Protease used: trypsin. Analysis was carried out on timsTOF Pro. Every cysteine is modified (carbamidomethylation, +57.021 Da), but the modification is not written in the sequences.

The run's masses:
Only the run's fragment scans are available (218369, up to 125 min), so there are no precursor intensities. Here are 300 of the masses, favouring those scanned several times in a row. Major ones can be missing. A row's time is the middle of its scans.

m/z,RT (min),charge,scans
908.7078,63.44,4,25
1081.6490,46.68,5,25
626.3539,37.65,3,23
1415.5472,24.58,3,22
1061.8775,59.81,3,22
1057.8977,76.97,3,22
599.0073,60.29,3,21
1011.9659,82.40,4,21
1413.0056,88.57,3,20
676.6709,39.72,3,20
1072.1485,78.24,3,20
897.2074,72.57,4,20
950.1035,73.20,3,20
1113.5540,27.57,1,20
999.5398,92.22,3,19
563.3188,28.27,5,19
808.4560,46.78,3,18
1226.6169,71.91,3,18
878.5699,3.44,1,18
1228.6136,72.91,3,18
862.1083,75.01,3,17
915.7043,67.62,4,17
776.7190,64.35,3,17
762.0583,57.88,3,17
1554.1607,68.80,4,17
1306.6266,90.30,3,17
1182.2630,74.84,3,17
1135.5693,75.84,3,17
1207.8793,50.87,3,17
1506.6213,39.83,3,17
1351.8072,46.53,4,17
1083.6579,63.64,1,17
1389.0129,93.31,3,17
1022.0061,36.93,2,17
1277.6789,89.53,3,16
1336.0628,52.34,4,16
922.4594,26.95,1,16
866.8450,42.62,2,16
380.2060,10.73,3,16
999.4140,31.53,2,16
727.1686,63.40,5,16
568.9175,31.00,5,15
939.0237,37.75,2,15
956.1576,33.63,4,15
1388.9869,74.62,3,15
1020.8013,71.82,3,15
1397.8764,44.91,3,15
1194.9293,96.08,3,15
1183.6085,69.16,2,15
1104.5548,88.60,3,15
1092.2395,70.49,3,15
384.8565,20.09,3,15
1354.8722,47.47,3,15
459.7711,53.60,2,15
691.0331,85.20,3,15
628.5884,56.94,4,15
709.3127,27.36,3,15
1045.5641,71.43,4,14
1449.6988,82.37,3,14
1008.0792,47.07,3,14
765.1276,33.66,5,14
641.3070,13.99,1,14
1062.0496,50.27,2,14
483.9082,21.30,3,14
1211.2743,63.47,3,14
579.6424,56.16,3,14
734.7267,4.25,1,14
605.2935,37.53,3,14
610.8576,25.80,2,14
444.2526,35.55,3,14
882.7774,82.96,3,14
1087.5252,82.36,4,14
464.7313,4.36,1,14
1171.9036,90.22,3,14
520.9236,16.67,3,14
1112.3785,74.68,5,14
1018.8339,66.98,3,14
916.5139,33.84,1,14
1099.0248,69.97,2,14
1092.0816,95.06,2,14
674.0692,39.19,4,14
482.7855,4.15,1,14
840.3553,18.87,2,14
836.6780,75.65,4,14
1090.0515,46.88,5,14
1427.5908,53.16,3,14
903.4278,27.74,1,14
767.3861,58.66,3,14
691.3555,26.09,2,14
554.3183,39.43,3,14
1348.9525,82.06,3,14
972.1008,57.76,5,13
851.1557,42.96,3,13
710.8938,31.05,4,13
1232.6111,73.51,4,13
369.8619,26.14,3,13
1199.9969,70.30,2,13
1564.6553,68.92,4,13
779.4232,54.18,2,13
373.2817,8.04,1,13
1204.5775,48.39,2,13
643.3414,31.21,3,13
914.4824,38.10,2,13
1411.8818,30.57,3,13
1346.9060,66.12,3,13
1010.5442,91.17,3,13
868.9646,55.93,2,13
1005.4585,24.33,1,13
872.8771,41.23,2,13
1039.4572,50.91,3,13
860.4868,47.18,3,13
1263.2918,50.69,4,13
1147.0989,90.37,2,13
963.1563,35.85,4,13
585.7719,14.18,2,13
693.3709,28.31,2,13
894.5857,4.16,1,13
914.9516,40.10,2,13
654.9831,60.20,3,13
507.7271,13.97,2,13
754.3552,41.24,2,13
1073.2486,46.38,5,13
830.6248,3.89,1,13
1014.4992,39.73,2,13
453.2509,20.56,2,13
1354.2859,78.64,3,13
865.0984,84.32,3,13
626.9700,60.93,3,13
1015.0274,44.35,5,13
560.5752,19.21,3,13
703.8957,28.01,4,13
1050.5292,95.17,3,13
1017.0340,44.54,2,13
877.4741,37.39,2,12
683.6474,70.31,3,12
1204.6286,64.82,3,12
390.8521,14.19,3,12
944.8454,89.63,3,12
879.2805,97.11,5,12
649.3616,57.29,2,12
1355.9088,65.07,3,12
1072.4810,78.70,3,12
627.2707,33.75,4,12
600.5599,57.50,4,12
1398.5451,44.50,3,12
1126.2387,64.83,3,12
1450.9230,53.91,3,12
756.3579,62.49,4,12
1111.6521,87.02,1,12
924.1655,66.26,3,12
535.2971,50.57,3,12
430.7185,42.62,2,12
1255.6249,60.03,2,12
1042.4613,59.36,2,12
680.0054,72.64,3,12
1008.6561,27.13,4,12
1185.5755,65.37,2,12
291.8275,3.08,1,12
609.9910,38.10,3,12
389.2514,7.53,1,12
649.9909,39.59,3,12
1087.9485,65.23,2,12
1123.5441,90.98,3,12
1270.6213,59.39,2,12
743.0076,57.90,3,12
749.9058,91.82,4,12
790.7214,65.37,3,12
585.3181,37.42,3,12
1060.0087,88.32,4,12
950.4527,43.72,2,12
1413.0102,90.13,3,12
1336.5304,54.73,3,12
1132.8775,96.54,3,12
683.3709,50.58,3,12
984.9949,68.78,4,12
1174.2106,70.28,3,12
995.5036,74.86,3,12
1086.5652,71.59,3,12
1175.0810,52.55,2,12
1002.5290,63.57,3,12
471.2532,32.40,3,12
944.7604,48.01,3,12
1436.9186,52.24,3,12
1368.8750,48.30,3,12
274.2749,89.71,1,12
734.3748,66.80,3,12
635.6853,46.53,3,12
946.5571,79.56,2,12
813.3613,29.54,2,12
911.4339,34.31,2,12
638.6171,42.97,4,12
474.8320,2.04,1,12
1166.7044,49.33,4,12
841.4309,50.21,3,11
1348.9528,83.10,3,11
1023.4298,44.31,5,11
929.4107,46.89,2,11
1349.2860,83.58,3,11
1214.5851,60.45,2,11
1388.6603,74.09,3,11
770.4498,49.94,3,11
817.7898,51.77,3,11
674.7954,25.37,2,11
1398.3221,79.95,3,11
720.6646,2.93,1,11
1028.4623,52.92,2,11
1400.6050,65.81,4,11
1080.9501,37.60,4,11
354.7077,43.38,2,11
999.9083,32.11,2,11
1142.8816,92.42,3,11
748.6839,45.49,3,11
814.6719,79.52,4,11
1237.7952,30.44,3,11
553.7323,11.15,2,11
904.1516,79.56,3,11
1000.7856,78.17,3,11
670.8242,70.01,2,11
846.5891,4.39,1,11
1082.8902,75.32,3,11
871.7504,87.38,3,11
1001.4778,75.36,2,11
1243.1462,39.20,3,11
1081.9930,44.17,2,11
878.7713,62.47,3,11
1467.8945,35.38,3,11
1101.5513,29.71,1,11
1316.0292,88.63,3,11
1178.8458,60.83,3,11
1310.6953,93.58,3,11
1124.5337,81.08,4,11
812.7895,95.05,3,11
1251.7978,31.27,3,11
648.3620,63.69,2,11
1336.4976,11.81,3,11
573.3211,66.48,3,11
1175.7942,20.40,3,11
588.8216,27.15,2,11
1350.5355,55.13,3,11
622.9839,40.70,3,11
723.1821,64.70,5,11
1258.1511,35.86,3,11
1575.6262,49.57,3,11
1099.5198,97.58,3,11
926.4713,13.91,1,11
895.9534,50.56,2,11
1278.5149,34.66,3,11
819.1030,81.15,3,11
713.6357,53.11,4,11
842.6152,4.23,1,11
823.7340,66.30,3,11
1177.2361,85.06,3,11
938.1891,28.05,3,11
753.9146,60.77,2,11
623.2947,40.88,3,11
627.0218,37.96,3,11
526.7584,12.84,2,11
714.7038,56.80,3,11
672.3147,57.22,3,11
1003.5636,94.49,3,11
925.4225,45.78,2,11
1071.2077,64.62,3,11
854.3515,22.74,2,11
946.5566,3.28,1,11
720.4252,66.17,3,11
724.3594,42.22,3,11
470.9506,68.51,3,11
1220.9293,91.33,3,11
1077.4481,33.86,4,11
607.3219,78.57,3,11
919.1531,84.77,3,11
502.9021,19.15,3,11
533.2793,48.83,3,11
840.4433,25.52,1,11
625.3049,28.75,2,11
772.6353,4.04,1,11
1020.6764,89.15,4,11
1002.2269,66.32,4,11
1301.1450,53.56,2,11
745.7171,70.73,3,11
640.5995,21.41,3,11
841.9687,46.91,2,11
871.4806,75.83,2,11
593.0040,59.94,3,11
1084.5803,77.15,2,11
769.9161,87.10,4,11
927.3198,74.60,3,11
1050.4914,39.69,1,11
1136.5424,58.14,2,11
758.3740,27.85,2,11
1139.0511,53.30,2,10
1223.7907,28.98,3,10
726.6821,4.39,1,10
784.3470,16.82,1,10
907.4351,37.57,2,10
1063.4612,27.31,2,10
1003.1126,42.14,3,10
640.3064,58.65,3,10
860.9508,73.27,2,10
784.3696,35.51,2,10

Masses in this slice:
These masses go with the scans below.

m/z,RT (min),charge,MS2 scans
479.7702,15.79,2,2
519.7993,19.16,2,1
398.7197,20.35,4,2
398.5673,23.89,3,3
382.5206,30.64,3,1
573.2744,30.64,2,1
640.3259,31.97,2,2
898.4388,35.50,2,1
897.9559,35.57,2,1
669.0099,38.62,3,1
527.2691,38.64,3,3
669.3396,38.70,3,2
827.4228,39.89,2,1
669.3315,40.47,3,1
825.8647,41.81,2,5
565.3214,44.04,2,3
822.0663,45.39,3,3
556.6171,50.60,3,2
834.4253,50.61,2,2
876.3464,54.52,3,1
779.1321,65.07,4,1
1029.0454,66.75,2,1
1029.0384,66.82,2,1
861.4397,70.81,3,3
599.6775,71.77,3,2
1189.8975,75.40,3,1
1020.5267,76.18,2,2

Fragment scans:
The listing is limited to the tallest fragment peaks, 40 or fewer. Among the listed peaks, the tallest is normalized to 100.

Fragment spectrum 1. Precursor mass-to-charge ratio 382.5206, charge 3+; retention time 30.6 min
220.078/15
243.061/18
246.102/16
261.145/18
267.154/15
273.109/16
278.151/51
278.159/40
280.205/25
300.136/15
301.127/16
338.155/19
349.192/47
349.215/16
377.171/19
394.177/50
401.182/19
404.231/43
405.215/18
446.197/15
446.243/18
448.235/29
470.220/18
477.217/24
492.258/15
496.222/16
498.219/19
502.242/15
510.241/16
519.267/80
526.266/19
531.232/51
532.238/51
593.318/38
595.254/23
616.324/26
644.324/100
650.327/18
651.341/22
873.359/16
Assignments: 394.177 y3+; 531.232 y4+; 644.324 y5+; 502.242 b5+; 873.359 y7-NH3+
Match: AIADMLHSCK, probability 0.90

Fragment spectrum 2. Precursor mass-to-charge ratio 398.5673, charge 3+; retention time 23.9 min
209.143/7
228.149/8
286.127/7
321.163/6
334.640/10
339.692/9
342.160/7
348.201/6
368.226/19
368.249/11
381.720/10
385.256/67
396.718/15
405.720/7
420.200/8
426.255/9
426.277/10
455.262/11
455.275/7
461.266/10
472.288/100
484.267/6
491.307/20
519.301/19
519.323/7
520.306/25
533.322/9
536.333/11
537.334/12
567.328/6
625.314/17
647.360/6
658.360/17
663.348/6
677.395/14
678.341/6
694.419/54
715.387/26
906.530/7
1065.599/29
Assignments: 385.256 y3+; 472.288 y4+; 658.360 y5+; 715.387 y6+; 1065.599 y9+; 536.333 b5+; 368.226 y3-NH3+; 455.262 y4-NH3+; 519.301 b5-NH3+; 396.718 b7-NH3++
Match: KRPPGWSPLR, probability 0.90

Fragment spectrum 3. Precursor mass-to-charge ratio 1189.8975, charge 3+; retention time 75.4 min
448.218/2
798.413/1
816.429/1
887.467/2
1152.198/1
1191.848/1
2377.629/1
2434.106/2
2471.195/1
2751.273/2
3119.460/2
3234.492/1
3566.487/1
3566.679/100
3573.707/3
Assignments: 2434.106 y22+; 2751.273 y25+; 3119.460 y29+; 448.218 b4+; 816.429 b8+; 887.467 b9+; 798.413 b8-H2O+; 3566.679 p+
Match: IGYNPATVAFVPISGWHGDNM(ox)LEASPNVSGYMR with an M+1 precursor, probability 0.20 or IGYNPATVAFVPISGWHGDNMLEASPNVSGYM(ox)R with an M+1 precursor, probability 0.15 or IGYNPATVAFVPISGWHGDNMLEASP(ox)NVSGYMR with an M+1 precursor, probability 0.05 or IGYNPATVAFVP(ox)ISGWHGDNMLEASPNVSGYMR with an M+1 precursor, probability 0.05 or anything else, probability 0.55
Positional isomers that this scan does not fully resolve.

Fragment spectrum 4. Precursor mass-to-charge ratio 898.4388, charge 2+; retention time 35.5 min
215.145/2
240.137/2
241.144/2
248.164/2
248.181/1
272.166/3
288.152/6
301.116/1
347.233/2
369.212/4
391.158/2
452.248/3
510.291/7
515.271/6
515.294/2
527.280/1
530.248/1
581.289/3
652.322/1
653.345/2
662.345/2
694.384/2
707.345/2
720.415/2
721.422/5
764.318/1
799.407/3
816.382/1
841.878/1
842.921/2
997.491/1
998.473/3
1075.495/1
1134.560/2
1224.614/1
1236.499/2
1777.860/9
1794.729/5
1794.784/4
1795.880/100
Assignments: no ion series assigned
Match: no peptide assigned

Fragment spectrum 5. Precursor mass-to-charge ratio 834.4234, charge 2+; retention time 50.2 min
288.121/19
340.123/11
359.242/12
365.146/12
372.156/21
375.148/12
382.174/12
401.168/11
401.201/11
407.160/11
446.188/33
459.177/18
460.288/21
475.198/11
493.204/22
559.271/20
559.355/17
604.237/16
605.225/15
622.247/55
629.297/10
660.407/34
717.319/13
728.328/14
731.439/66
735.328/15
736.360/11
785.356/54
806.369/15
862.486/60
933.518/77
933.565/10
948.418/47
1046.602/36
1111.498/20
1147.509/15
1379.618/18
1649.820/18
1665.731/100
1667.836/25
Assignments: 359.242 y3+; 460.288 y4+; 559.355 y5+; 660.407 y6+; 731.439 y7+; 862.486 y8+; 933.518 y9+; 1046.602 y10+; 365.146 b3+; 493.204 b4+; 622.247 b5+; 735.328 b6+; 806.369 b7+; 475.198 b4-H2O+; 604.237 b5-H2O+; 605.225 b5-NH3+; 717.319 b6-H2O+; 1667.836 p+
Match: YSNQEIAMATVTALR, probability 0.99

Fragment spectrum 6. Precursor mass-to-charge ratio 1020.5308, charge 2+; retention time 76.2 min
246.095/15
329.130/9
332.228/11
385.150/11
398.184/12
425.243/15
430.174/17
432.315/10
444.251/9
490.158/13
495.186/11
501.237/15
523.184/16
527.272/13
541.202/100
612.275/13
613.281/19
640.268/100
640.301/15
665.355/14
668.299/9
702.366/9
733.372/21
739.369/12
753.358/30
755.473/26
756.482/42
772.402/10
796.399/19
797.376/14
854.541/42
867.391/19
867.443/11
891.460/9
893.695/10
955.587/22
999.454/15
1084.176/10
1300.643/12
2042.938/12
Assignments: 755.473 y7+; 854.541 y8+; 541.202 b5+; 640.268 b6+; 753.358 b7+; 867.391 b8+; 523.184 b5-H2O+; 612.275 a6+; 430.174 int WGAD
Match: (pyro)-QWGADVINMTSVPEVVLAK, probability 0.90

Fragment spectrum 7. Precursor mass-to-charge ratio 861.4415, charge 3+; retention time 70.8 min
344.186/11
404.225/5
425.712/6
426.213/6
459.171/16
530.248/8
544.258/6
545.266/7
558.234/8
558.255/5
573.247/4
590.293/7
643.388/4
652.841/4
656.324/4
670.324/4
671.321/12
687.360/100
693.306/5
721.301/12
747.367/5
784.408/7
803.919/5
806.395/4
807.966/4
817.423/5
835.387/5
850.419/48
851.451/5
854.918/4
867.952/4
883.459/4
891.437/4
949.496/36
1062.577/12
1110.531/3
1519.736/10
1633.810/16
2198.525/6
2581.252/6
Assignments: no ion series assigned
Match: none found

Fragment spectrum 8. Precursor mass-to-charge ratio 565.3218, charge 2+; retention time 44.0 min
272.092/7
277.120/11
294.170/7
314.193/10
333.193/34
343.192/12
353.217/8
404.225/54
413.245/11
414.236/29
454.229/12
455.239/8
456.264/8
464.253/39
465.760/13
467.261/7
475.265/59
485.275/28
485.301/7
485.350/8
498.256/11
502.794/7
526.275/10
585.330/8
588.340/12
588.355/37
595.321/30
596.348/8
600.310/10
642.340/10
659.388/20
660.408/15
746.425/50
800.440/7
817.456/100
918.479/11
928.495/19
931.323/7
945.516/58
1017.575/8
Assignments: 333.193 y2+; 404.225 y3+; 475.265 y4+; 588.355 y5+; 659.388 y6+; 746.425 y7+; 817.456 y8+; 945.516 y9+; 800.440 y8-NH3+; 928.495 y9-NH3+; 464.253 y9-H2O++; 454.229 b5-NH3+
Match: ALQASALAAWK, probability 0.99

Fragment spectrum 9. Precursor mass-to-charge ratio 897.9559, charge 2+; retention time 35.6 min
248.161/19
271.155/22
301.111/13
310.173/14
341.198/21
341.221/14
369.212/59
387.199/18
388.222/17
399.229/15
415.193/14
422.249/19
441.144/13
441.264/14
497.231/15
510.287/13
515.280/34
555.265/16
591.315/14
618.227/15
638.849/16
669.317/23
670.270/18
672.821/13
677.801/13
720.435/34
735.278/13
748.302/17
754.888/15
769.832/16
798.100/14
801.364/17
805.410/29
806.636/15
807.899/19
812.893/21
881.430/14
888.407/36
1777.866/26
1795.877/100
Assignments: 248.161 y2+; 510.287 y4+; 720.435 y6+; 669.317 y11++; 369.212 b4-H2O+
Match: SVTVANQTNCPLYVTK, probability 0.90

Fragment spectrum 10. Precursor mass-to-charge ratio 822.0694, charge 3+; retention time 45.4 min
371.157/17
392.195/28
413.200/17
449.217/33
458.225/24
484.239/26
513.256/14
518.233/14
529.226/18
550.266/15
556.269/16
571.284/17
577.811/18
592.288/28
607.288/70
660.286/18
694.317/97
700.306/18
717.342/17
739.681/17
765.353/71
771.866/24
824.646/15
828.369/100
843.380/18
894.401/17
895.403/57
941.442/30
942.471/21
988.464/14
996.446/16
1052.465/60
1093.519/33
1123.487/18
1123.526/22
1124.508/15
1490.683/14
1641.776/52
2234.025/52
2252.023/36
Assignments: no ion series assigned
Match: no reliable match

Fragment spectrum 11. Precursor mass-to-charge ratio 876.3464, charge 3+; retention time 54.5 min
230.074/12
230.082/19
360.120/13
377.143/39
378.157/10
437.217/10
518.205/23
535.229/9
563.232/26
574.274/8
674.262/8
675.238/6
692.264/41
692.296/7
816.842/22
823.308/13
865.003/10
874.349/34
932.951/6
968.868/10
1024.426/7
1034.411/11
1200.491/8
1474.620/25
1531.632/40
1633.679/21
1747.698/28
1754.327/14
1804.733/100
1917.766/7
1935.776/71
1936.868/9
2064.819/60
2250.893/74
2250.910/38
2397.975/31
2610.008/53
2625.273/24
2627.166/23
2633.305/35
Assignments: 437.217 y3+; 574.274 y4+; 1474.620 y12+; 1531.632 y13+; 816.842 y14++; 1747.698 y15+; 874.349 y15++; 1804.733 y16+; 1935.776 y17+; 2064.819 y18+; 2250.893 y19+; 2397.975 y20+; 230.074 b2+; 377.143 b3+; 563.232 b4+; 692.264 b5+; 823.308 b6+; 1200.491 y10-NH3+; 1917.766 y17-H2O+; 360.120 b3-NH3+; 674.262 b5-H2O+; 675.238 b5-NH3+; 535.229 a4+
Match: DNFWEMGDTGPCGPCSEIHFDR, probability 0.99

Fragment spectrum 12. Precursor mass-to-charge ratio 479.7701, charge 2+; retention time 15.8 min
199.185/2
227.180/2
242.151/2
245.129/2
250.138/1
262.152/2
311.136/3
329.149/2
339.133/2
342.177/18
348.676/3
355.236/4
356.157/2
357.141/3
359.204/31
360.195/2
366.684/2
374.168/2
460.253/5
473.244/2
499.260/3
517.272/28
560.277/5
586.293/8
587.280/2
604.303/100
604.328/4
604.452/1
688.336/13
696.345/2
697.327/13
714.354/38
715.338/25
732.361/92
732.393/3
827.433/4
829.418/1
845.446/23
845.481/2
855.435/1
Assignments: 262.152 y2+; 359.204 y3+; 460.253 y4+; 517.272 y5+; 604.303 y6+; 732.361 y7+; 366.684 y7++; 845.446 y8+; 227.180 b2+; 355.236 b3+; 245.129 y2-NH3+; 342.177 y3-NH3+; 499.260 y5-H2O+; 250.138 y5-H2O++; 586.293 y6-H2O+; 587.280 y6-NH3+; 714.354 y7-H2O+; 715.338 y7-NH3+; 827.433 y8-H2O+; 242.151 int LQ; 374.168 int QSGT
Match: ILQSGTPSR, probability 0.99

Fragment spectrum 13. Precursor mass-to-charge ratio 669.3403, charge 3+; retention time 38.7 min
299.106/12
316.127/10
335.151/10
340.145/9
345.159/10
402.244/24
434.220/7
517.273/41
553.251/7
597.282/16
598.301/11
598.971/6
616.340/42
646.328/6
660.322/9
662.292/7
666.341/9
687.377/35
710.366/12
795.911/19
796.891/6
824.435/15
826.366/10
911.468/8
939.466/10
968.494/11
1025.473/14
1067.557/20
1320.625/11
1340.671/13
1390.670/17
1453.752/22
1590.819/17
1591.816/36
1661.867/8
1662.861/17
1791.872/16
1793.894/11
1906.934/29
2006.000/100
Assignments: 402.244 y4+; 517.273 y5+; 616.340 y6+; 687.377 y7+; 824.435 y8+; 911.468 y9+; 968.494 y10+; 1067.557 y11+; 1340.671 y13+; 1453.752 y14+; 1590.819 y15+; 795.911 y15++; 1661.867 y16+; 598.301 y17+++; 1906.934 y18+; 345.159 b3+; 553.251 b5+; 666.341 b6+; 826.366 b7+; 660.322 b12++; 1390.670 b13+; 2006.000 p+; 340.145 int MAH
Match: VNMAHLCIVGSHAVN(deam)GVAR, probability 0.99

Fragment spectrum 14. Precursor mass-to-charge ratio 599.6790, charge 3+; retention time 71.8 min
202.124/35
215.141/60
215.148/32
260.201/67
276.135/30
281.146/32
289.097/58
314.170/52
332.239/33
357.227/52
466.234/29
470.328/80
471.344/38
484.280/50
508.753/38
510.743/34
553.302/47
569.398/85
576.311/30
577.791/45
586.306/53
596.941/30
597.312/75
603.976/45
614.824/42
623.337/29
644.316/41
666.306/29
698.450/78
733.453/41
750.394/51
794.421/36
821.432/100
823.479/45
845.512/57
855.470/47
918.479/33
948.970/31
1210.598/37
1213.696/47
Assignments: 260.201 y2+; 470.328 y4+; 569.398 y5+; 698.450 y6+; 845.512 y7+; 614.824 b10++; 750.394 b6-H2O+; 821.432 b7-H2O+; 215.141 a2+
Match: ELLFHQALFEVPLLK, probability 0.90

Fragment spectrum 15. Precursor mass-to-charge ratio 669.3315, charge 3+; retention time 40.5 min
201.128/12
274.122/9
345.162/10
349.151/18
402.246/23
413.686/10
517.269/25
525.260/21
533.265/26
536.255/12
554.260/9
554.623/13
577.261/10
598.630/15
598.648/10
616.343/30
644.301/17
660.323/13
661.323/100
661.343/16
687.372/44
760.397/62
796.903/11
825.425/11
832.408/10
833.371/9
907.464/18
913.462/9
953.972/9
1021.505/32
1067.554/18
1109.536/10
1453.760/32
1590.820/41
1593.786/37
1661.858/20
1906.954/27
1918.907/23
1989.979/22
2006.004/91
Same precursor as scan 13, but 2 min later. Shared peaks include that scan's y5+, y6+, y7+, y11+, y14+, y15+, y16+ and y18+.
Assignments: 402.246 y4+; 517.269 y5+; 616.343 y6+; 687.372 y7+; 1067.554 y11+; 1453.760 y14+; 1590.820 y15+; 1661.858 y16+; 554.623 y16+++; 1906.954 y18+; 953.972 y18++; 345.162 b3+; 413.686 b7++; 660.323 b12++; 1021.505 b9-NH3+; 2006.004 p+
Match: VNMAHLCIVGSHAVN(deam)GVAR, probability 0.99

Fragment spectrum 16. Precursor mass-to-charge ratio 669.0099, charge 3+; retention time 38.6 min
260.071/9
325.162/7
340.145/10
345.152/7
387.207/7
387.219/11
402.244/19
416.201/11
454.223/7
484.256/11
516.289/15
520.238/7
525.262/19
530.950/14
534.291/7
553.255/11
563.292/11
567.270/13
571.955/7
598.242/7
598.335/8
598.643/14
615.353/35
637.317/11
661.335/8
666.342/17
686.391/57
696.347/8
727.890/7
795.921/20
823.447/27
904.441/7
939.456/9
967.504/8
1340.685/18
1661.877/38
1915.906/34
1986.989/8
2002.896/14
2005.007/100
Compared with scan 13, the neutral mass is about 0.99 Da lighter. Shared peaks include that scan's b5+, b6+ and y4+. Shifted by that mass: that scan's y5+ to 516.289, y6+ to 615.353, y7+ to 686.391, y8+ to 823.447, y10+ to 967.504.
Assignments: 402.244 y4+; 516.289 y5+; 615.353 y6+; 686.391 y7+; 823.447 y8+; 967.504 y10+; 484.256 y10++; 416.201 b4+; 553.255 b5+; 666.342 b6+; 939.456 b8+; 598.335 y6-NH3+; 661.335 y13-H2O++; 325.162 b6-NH3++; 525.262 a5+; 2005.007 p+; 340.145 int MAH; 387.207 int LCI
Match: VNMAHLCIVGSHAVNGVAR, probability 0.95

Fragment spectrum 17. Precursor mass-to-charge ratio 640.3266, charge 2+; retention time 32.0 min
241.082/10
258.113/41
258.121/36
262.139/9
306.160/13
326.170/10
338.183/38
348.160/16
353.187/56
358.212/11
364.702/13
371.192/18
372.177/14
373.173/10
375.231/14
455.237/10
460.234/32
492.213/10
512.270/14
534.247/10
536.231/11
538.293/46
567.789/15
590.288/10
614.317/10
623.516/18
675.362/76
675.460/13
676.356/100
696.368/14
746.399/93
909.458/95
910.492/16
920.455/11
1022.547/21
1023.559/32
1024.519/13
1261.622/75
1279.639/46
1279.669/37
Assignments: 375.231 y3+; 538.293 y4+; 675.362 y5+; 338.183 y5++; 746.399 y6+; 909.458 y7+; 455.237 y7++; 1022.547 y8+; 258.113 b2+; 371.192 b3+; 534.247 b4+; 358.212 y3-NH3+; 364.702 y6-H2O++; 241.082 b2-NH3+; 353.187 b3-H2O+; 1279.639 p+
Match: EQLYAHYLSR, probability 0.99

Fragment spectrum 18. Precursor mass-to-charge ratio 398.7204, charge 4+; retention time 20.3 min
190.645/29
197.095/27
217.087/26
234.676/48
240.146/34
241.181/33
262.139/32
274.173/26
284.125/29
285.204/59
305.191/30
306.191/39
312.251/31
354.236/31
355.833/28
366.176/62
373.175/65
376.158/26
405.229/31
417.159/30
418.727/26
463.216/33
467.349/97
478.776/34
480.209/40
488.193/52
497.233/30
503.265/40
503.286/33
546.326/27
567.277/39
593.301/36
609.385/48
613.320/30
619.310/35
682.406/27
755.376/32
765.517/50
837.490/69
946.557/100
Assignments: 262.139 y2+; 755.376 y6+; 285.204 b2+; 609.385 b5+; 305.191 b5++; 837.490 b7+; 373.175 y3-H2O+; 488.193 y4-NH3+; 478.776 b8-H2O++; 366.176 int IDH
Match: RKPLNIDHLNEDK, probability 0.90

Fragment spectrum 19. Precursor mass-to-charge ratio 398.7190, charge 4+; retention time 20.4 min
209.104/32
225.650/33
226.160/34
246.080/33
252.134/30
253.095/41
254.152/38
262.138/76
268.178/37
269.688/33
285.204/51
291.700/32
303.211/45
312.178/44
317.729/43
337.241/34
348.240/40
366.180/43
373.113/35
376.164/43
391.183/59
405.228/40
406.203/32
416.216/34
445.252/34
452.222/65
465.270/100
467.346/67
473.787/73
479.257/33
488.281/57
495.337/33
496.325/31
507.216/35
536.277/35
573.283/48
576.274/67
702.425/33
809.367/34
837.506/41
Same precursor as scan 18 and at about the same time. Shared peaks include that scan's b2+, b7+ and y2+.
Assignments: 262.138 y2+; 391.183 y3+; 479.257 y12+++; 285.204 b2+; 495.337 b4+; 837.506 b7+; 268.178 b2-NH3+; 467.346 a4+
Match: RKPLNIDHLNEDK, probability 0.98

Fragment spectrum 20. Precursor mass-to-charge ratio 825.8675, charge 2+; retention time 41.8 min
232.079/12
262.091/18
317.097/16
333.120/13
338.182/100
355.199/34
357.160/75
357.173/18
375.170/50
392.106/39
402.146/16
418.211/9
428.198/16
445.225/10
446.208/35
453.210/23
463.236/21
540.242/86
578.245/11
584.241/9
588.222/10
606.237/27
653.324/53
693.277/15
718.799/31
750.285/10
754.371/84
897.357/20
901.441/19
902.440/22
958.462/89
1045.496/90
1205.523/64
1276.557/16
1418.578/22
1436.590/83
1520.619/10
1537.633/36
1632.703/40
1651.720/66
Assignments: 901.441 y8+; 958.462 y9+; 1045.496 y10+; 1205.523 y11+; 1276.557 y12+; 1436.590 y13+; 1537.633 y14+; 375.170 b3+; 446.208 b4+; 606.237 b5+; 693.277 b6+; 750.285 b7+; 1418.578 y13-H2O+; 357.160 b3-H2O+; 428.198 b4-H2O+; 588.222 b5-H2O+; 418.211 a4+; 578.245 a5+; 392.106 int CAC; 902.440 y8+ 13C
Match: LTCACSGITLSSSYM, probability 0.99

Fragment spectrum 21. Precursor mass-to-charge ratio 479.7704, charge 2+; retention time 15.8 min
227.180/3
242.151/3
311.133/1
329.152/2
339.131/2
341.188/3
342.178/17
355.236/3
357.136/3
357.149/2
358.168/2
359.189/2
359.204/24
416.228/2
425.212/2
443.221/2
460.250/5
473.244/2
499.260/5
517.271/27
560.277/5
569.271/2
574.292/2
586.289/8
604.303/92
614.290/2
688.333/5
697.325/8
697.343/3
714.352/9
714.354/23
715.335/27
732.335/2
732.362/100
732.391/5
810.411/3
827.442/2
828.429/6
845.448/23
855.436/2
The same precursor as scan 12 and at about the same time. Recurring here: scan 12's b3+, y3+, y4+, y5+, y6+, y7+ and y8+.
Assignments: 359.204 y3+; 460.250 y4+; 517.271 y5+; 604.303 y6+; 732.362 y7+; 845.448 y8+; 355.236 b3+; 341.188 y3-H2O+; 342.178 y3-NH3+; 443.221 y4-NH3+; 499.260 y5-H2O+; 586.289 y6-H2O+; 714.352 y7-H2O+; 715.335 y7-NH3+; 358.168 y7-NH3++; 827.442 y8-H2O+; 828.429 y8-NH3+; 242.151 int LQ
Match: ILQSGTPSR, probability 0.99

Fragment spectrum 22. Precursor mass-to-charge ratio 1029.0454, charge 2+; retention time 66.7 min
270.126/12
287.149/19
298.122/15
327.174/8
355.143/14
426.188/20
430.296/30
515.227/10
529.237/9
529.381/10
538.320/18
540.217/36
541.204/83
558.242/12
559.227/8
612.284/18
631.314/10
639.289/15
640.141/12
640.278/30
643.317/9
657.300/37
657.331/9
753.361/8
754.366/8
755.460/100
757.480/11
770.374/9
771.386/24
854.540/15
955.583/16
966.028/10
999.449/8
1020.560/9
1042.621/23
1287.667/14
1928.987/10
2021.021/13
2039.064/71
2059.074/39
Against scan 6, the neutral mass is about 17.03 Da heavier. The peaks in common include scan 6's y7+ and y8+. Moved by the same mass: scan 6's b6+ to 657.300, b7+ to 770.374.
Assignments: 430.296 y4+; 529.381 y5+; 755.460 y7+; 854.540 y8+; 1042.621 y10+; 1928.987 y18+; 657.300 b6+; 770.374 b7+; 298.122 b2-NH3+; 355.143 b3-NH3+; 540.217 b5-H2O+; 541.204 b5-NH3+; 639.289 b6-H2O+; 640.278 b6-NH3+; 753.361 b7-NH3+; 287.149 a2+; 538.320 int PEVVL
Match: QWGADVINMTSVPEVVLAK, probability 0.90

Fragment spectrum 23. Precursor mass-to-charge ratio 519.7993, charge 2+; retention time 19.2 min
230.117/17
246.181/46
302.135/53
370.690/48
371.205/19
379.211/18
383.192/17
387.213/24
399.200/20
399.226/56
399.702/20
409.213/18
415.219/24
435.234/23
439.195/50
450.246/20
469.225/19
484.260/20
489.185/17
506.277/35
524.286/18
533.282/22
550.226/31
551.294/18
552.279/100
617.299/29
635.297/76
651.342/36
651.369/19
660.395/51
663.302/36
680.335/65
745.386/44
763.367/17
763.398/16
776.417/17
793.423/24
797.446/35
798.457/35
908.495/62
Assignments: 246.181 y2+; 660.395 y6+; 797.446 y7+; 399.226 y7++; 379.211 b3+; 450.246 b4+; 551.294 b5+; 680.335 b6+; 793.423 b7+; 908.495 y8-NH3+; 533.282 b5-H2O+; 663.302 b6-NH3+; 302.135 int ATE; 415.219 int ATEL; 439.195 int HATE
Match: LQHATELVK, probability 0.99

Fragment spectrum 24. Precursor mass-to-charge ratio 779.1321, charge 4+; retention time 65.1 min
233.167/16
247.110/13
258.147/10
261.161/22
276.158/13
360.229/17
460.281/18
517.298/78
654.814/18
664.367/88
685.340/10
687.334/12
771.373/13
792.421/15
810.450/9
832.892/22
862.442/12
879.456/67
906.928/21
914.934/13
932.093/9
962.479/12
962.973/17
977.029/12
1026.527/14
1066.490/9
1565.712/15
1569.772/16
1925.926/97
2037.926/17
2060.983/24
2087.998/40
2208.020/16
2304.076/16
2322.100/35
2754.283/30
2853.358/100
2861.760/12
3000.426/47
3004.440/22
Assignments: 276.158 y2+; 460.281 y4+; 517.298 y5+; 664.367 y6+; 792.421 y7+; 879.456 y8+; 1026.527 y9+; 2853.358 y25+; 3000.426 y26+; 261.161 b2+; 962.973 b17++; 2087.998 b18+; 2322.100 b20+; 258.147 y2-H2O+; 862.442 y8-NH3+; 2304.076 b20-H2O+; 233.167 a2+
Match: IFIGGLKDDIEDEHLNDYFSQFGAIEK, probability 0.90

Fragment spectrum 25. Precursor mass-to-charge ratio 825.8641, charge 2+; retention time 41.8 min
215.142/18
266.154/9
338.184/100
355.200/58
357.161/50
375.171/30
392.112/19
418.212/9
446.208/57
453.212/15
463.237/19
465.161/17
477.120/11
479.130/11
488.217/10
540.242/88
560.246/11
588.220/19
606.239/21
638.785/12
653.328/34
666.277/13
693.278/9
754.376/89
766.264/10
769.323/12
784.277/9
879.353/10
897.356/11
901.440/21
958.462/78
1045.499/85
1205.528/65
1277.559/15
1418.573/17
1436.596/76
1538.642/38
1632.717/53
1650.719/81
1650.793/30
The same precursor as scan 20 and at about the same time. Recurring here: scan 20's b4+, b5+, b6+, y8+, y9+, y10+, y11+ and y13+.
Assignments: 901.440 y8+; 958.462 y9+; 1045.499 y10+; 1205.528 y11+; 1436.596 y13+; 215.142 b2+; 375.171 b3+; 446.208 b4+; 606.239 b5+; 693.278 b6+; 1418.573 y13-H2O+; 357.161 b3-H2O+; 588.220 b5-H2O+; 418.212 a4+; 1650.719 p+
Match: LTCACSGITLSSSYM, probability 0.85 or anything else, probability 0.15

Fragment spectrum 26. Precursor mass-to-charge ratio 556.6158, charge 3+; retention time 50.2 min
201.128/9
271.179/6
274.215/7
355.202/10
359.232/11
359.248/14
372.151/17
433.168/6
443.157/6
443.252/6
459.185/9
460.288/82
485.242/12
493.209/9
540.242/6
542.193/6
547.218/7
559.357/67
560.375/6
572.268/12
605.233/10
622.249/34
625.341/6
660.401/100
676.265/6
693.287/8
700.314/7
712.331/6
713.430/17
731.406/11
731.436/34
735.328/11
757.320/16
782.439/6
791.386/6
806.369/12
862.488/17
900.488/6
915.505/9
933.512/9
Same neutral mass as scan 5, at another charge and at about the same time. Shared peaks include scan 5's b6+, b7+, y4+, y5+, y6+, y7+, y8+ and y9+.
Assignments: 460.288 y4+; 559.357 y5+; 660.401 y6+; 731.436 y7+; 862.488 y8+; 933.512 y9+; 493.209 b4+; 622.249 b5+; 735.328 b6+; 806.369 b7+; 271.179 y2-NH3+; 713.430 y7-H2O+; 915.505 y9-H2O+; 372.151 int NQE; 459.185 int SNQE
Match: YSNQEIAMATVTALR, probability 0.99

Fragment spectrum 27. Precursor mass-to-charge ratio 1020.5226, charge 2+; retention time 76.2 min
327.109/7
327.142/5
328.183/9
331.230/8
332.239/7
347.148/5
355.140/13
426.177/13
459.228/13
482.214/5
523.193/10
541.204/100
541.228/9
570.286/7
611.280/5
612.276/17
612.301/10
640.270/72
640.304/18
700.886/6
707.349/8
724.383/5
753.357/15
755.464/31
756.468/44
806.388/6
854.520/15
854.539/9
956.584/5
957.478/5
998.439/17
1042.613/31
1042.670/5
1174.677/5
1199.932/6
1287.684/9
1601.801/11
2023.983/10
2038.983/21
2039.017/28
Same precursor as scan 6 and at about the same time. The peaks in common include scan 6's b5+, b6+, b7+, y7+ and y8+.
Assignments: 331.230 y3+; 755.464 y7+; 854.539 y8+; 1042.613 y10+; 1287.684 y12+; 700.886 y13++; 355.140 b3+; 426.177 b4+; 541.204 b5+; 640.270 b6+; 753.357 b7+; 998.439 b9+; 523.193 b5-H2O+; 327.142 a3+; 612.276 a6+
Match: (pyro)-QWGADVINMTSVPEVVLAK, probability 0.99

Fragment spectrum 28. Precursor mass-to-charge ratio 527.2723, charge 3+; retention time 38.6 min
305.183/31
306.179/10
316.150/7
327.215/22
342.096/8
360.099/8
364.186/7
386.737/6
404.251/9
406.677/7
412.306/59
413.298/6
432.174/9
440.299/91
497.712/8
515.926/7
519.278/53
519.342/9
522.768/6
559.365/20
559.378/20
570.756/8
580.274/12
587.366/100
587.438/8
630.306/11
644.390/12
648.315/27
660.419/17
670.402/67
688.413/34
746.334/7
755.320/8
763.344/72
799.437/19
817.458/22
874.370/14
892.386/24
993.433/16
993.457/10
Assignments: 305.183 y3+; 404.251 y4+; 519.278 y5+; 648.315 y6+; 763.344 y7+; 892.386 y8+; 993.433 y9+; 570.756 y10++; 327.215 b3+; 440.299 b4+; 587.366 b5+; 688.413 b6+; 817.458 b7+; 630.306 y6-H2O+; 316.150 y6-NH3++; 746.334 y7-NH3+; 874.370 y8-H2O+; 670.402 b6-H2O+; 799.437 b7-H2O+; 580.274 b10-NH3++; 412.306 a4+; 660.419 a6+
Match: RIGIFTEDEDVTGK, probability 0.99

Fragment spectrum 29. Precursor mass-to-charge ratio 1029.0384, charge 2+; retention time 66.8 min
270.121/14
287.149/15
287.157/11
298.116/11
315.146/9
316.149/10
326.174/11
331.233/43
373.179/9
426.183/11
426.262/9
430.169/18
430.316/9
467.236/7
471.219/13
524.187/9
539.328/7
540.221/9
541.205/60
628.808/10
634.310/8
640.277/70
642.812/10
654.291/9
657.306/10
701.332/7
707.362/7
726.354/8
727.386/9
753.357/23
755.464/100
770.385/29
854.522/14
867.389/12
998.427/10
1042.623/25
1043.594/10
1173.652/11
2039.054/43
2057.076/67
The same precursor as scan 22 and at about the same time. Recurring here: scan 22's b6+, b7+, y7+, y8+ and y10+.
Assignments: 331.233 y3+; 755.464 y7+; 854.522 y8+; 1042.623 y10+; 1173.652 y11+; 315.146 b2+; 657.306 b6+; 770.385 b7+; 298.116 b2-NH3+; 426.183 b4-NH3+; 540.221 b5-H2O+; 541.205 b5-NH3+; 640.277 b6-NH3+; 753.357 b7-NH3+; 867.389 b8-NH3+; 998.427 b9-NH3+; 287.149 a2+; 2057.076 p+; 430.169 int WGAD
Match: QWGADVINMTSVPEVVLAK, probability 0.90

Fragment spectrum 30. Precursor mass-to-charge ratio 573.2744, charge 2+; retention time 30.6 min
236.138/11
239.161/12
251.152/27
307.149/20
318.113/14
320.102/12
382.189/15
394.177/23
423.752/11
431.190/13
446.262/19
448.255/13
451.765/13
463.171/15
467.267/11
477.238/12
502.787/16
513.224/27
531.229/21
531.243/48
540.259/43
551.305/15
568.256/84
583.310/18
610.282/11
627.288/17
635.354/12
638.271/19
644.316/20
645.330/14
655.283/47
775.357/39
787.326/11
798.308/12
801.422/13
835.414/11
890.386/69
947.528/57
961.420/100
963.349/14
Same neutral mass as scan 1, at another charge and at about the same time. Shared peaks include that scan's y3+, y4+ and y5+.
Assignments: 394.177 y3+; 531.229 y4+; 644.316 y5+; 775.357 y6+; 890.386 y7+; 961.420 y8+; 513.224 y4-H2O+; 627.288 y5-NH3+; 318.113 int ADM; 382.189 int MLH
Match: AIADMLHSCK, probability 0.99

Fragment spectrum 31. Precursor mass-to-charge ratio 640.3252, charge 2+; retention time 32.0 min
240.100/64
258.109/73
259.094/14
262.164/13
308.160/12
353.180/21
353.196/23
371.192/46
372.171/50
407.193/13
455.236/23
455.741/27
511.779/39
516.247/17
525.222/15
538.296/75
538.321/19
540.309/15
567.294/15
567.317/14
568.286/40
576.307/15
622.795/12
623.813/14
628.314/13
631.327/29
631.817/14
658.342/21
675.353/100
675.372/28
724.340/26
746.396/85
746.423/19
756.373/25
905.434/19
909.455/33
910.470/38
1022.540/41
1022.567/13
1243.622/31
The same precursor as scan 17 and at about the same time. Recurring here: scan 17's b2+, b3+, y4+, y5+, y6+, y7+, y7++ and y8+.
Assignments: 538.296 y4+; 675.353 y5+; 746.396 y6+; 909.455 y7+; 455.236 y7++; 1022.540 y8+; 511.779 y8++; 258.109 b2+; 371.192 b3+; 658.342 y5-NH3+; 567.294 y9-NH3++; 240.100 b2-H2O+; 353.180 b3-H2O+; 516.247 b4-H2O+; 724.340 b6-H2O+; 631.327 p-H2O++; 631.817 p-NH3++; 455.741 y7++ 13C
Match: EQLYAHYLSR, probability 0.99

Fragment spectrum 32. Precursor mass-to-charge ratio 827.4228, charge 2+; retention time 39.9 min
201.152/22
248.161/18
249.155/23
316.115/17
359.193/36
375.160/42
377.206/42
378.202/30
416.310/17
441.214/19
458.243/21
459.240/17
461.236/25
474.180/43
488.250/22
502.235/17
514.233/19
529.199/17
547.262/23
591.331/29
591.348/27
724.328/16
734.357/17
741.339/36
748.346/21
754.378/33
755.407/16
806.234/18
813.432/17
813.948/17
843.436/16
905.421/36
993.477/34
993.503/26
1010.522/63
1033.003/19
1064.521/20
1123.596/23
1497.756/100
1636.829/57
Assignments: 248.161 y2+; 377.206 y3+; 591.331 y5+; 1010.522 y8+; 1123.596 y9+; 1497.756 y12+; 754.378 b12++; 359.193 y3-H2O+; 993.477 y8-NH3+; 514.233 b4-NH3+; 378.202 int YTL; 488.250 int PYNL
Match: (fo)-KPYNLQQYTLETK, probability 0.85 or anything else, probability 0.15

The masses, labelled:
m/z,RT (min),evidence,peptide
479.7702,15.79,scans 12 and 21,ILQSGTPSR
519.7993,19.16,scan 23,LQHATELVK
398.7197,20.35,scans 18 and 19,RKPLNIDHLNEDK
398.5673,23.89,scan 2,KRPPGWSPLR
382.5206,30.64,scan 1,AIADMLHSCK
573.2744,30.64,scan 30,AIADMLHSCK
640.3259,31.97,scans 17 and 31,EQLYAHYLSR
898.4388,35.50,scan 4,unlabelled
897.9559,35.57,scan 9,SVTVANQTNCPLYVTK
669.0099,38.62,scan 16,VNMAHLCIVGSHAVNGVAR
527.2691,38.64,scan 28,RIGIFTEDEDVTGK
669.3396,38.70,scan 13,VNMAHLCIVGSHAVN(deam)GVAR
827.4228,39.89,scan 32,(fo)-KPYNLQQYTLETK
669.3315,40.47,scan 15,VNMAHLCIVGSHAVN(deam)GVAR
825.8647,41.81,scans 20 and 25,LTCACSGITLSSSYM
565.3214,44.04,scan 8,ALQASALAAWK
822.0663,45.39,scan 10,unlabelled
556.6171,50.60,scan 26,YSNQEIAMATVTALR
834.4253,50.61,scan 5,YSNQEIAMATVTALR
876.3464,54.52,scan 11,DNFWEMGDTGPCGPCSEIHFDR
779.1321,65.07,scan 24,IFIGGLKDDIEDEHLNDYFSQFGAIEK
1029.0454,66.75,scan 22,QWGADVINMTSVPEVVLAK
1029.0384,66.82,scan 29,QWGADVINMTSVPEVVLAK
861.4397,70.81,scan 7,unlabelled
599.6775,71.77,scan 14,ELLFHQALFEVPLLK
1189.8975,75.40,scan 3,IGYNPATVAFVPISGWHGDNM(ox)LEASPNVSGYMR with an M+1 precursor (only a guess)
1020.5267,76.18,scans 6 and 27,(pyro)-QWGADVINMTSVPEVVLAK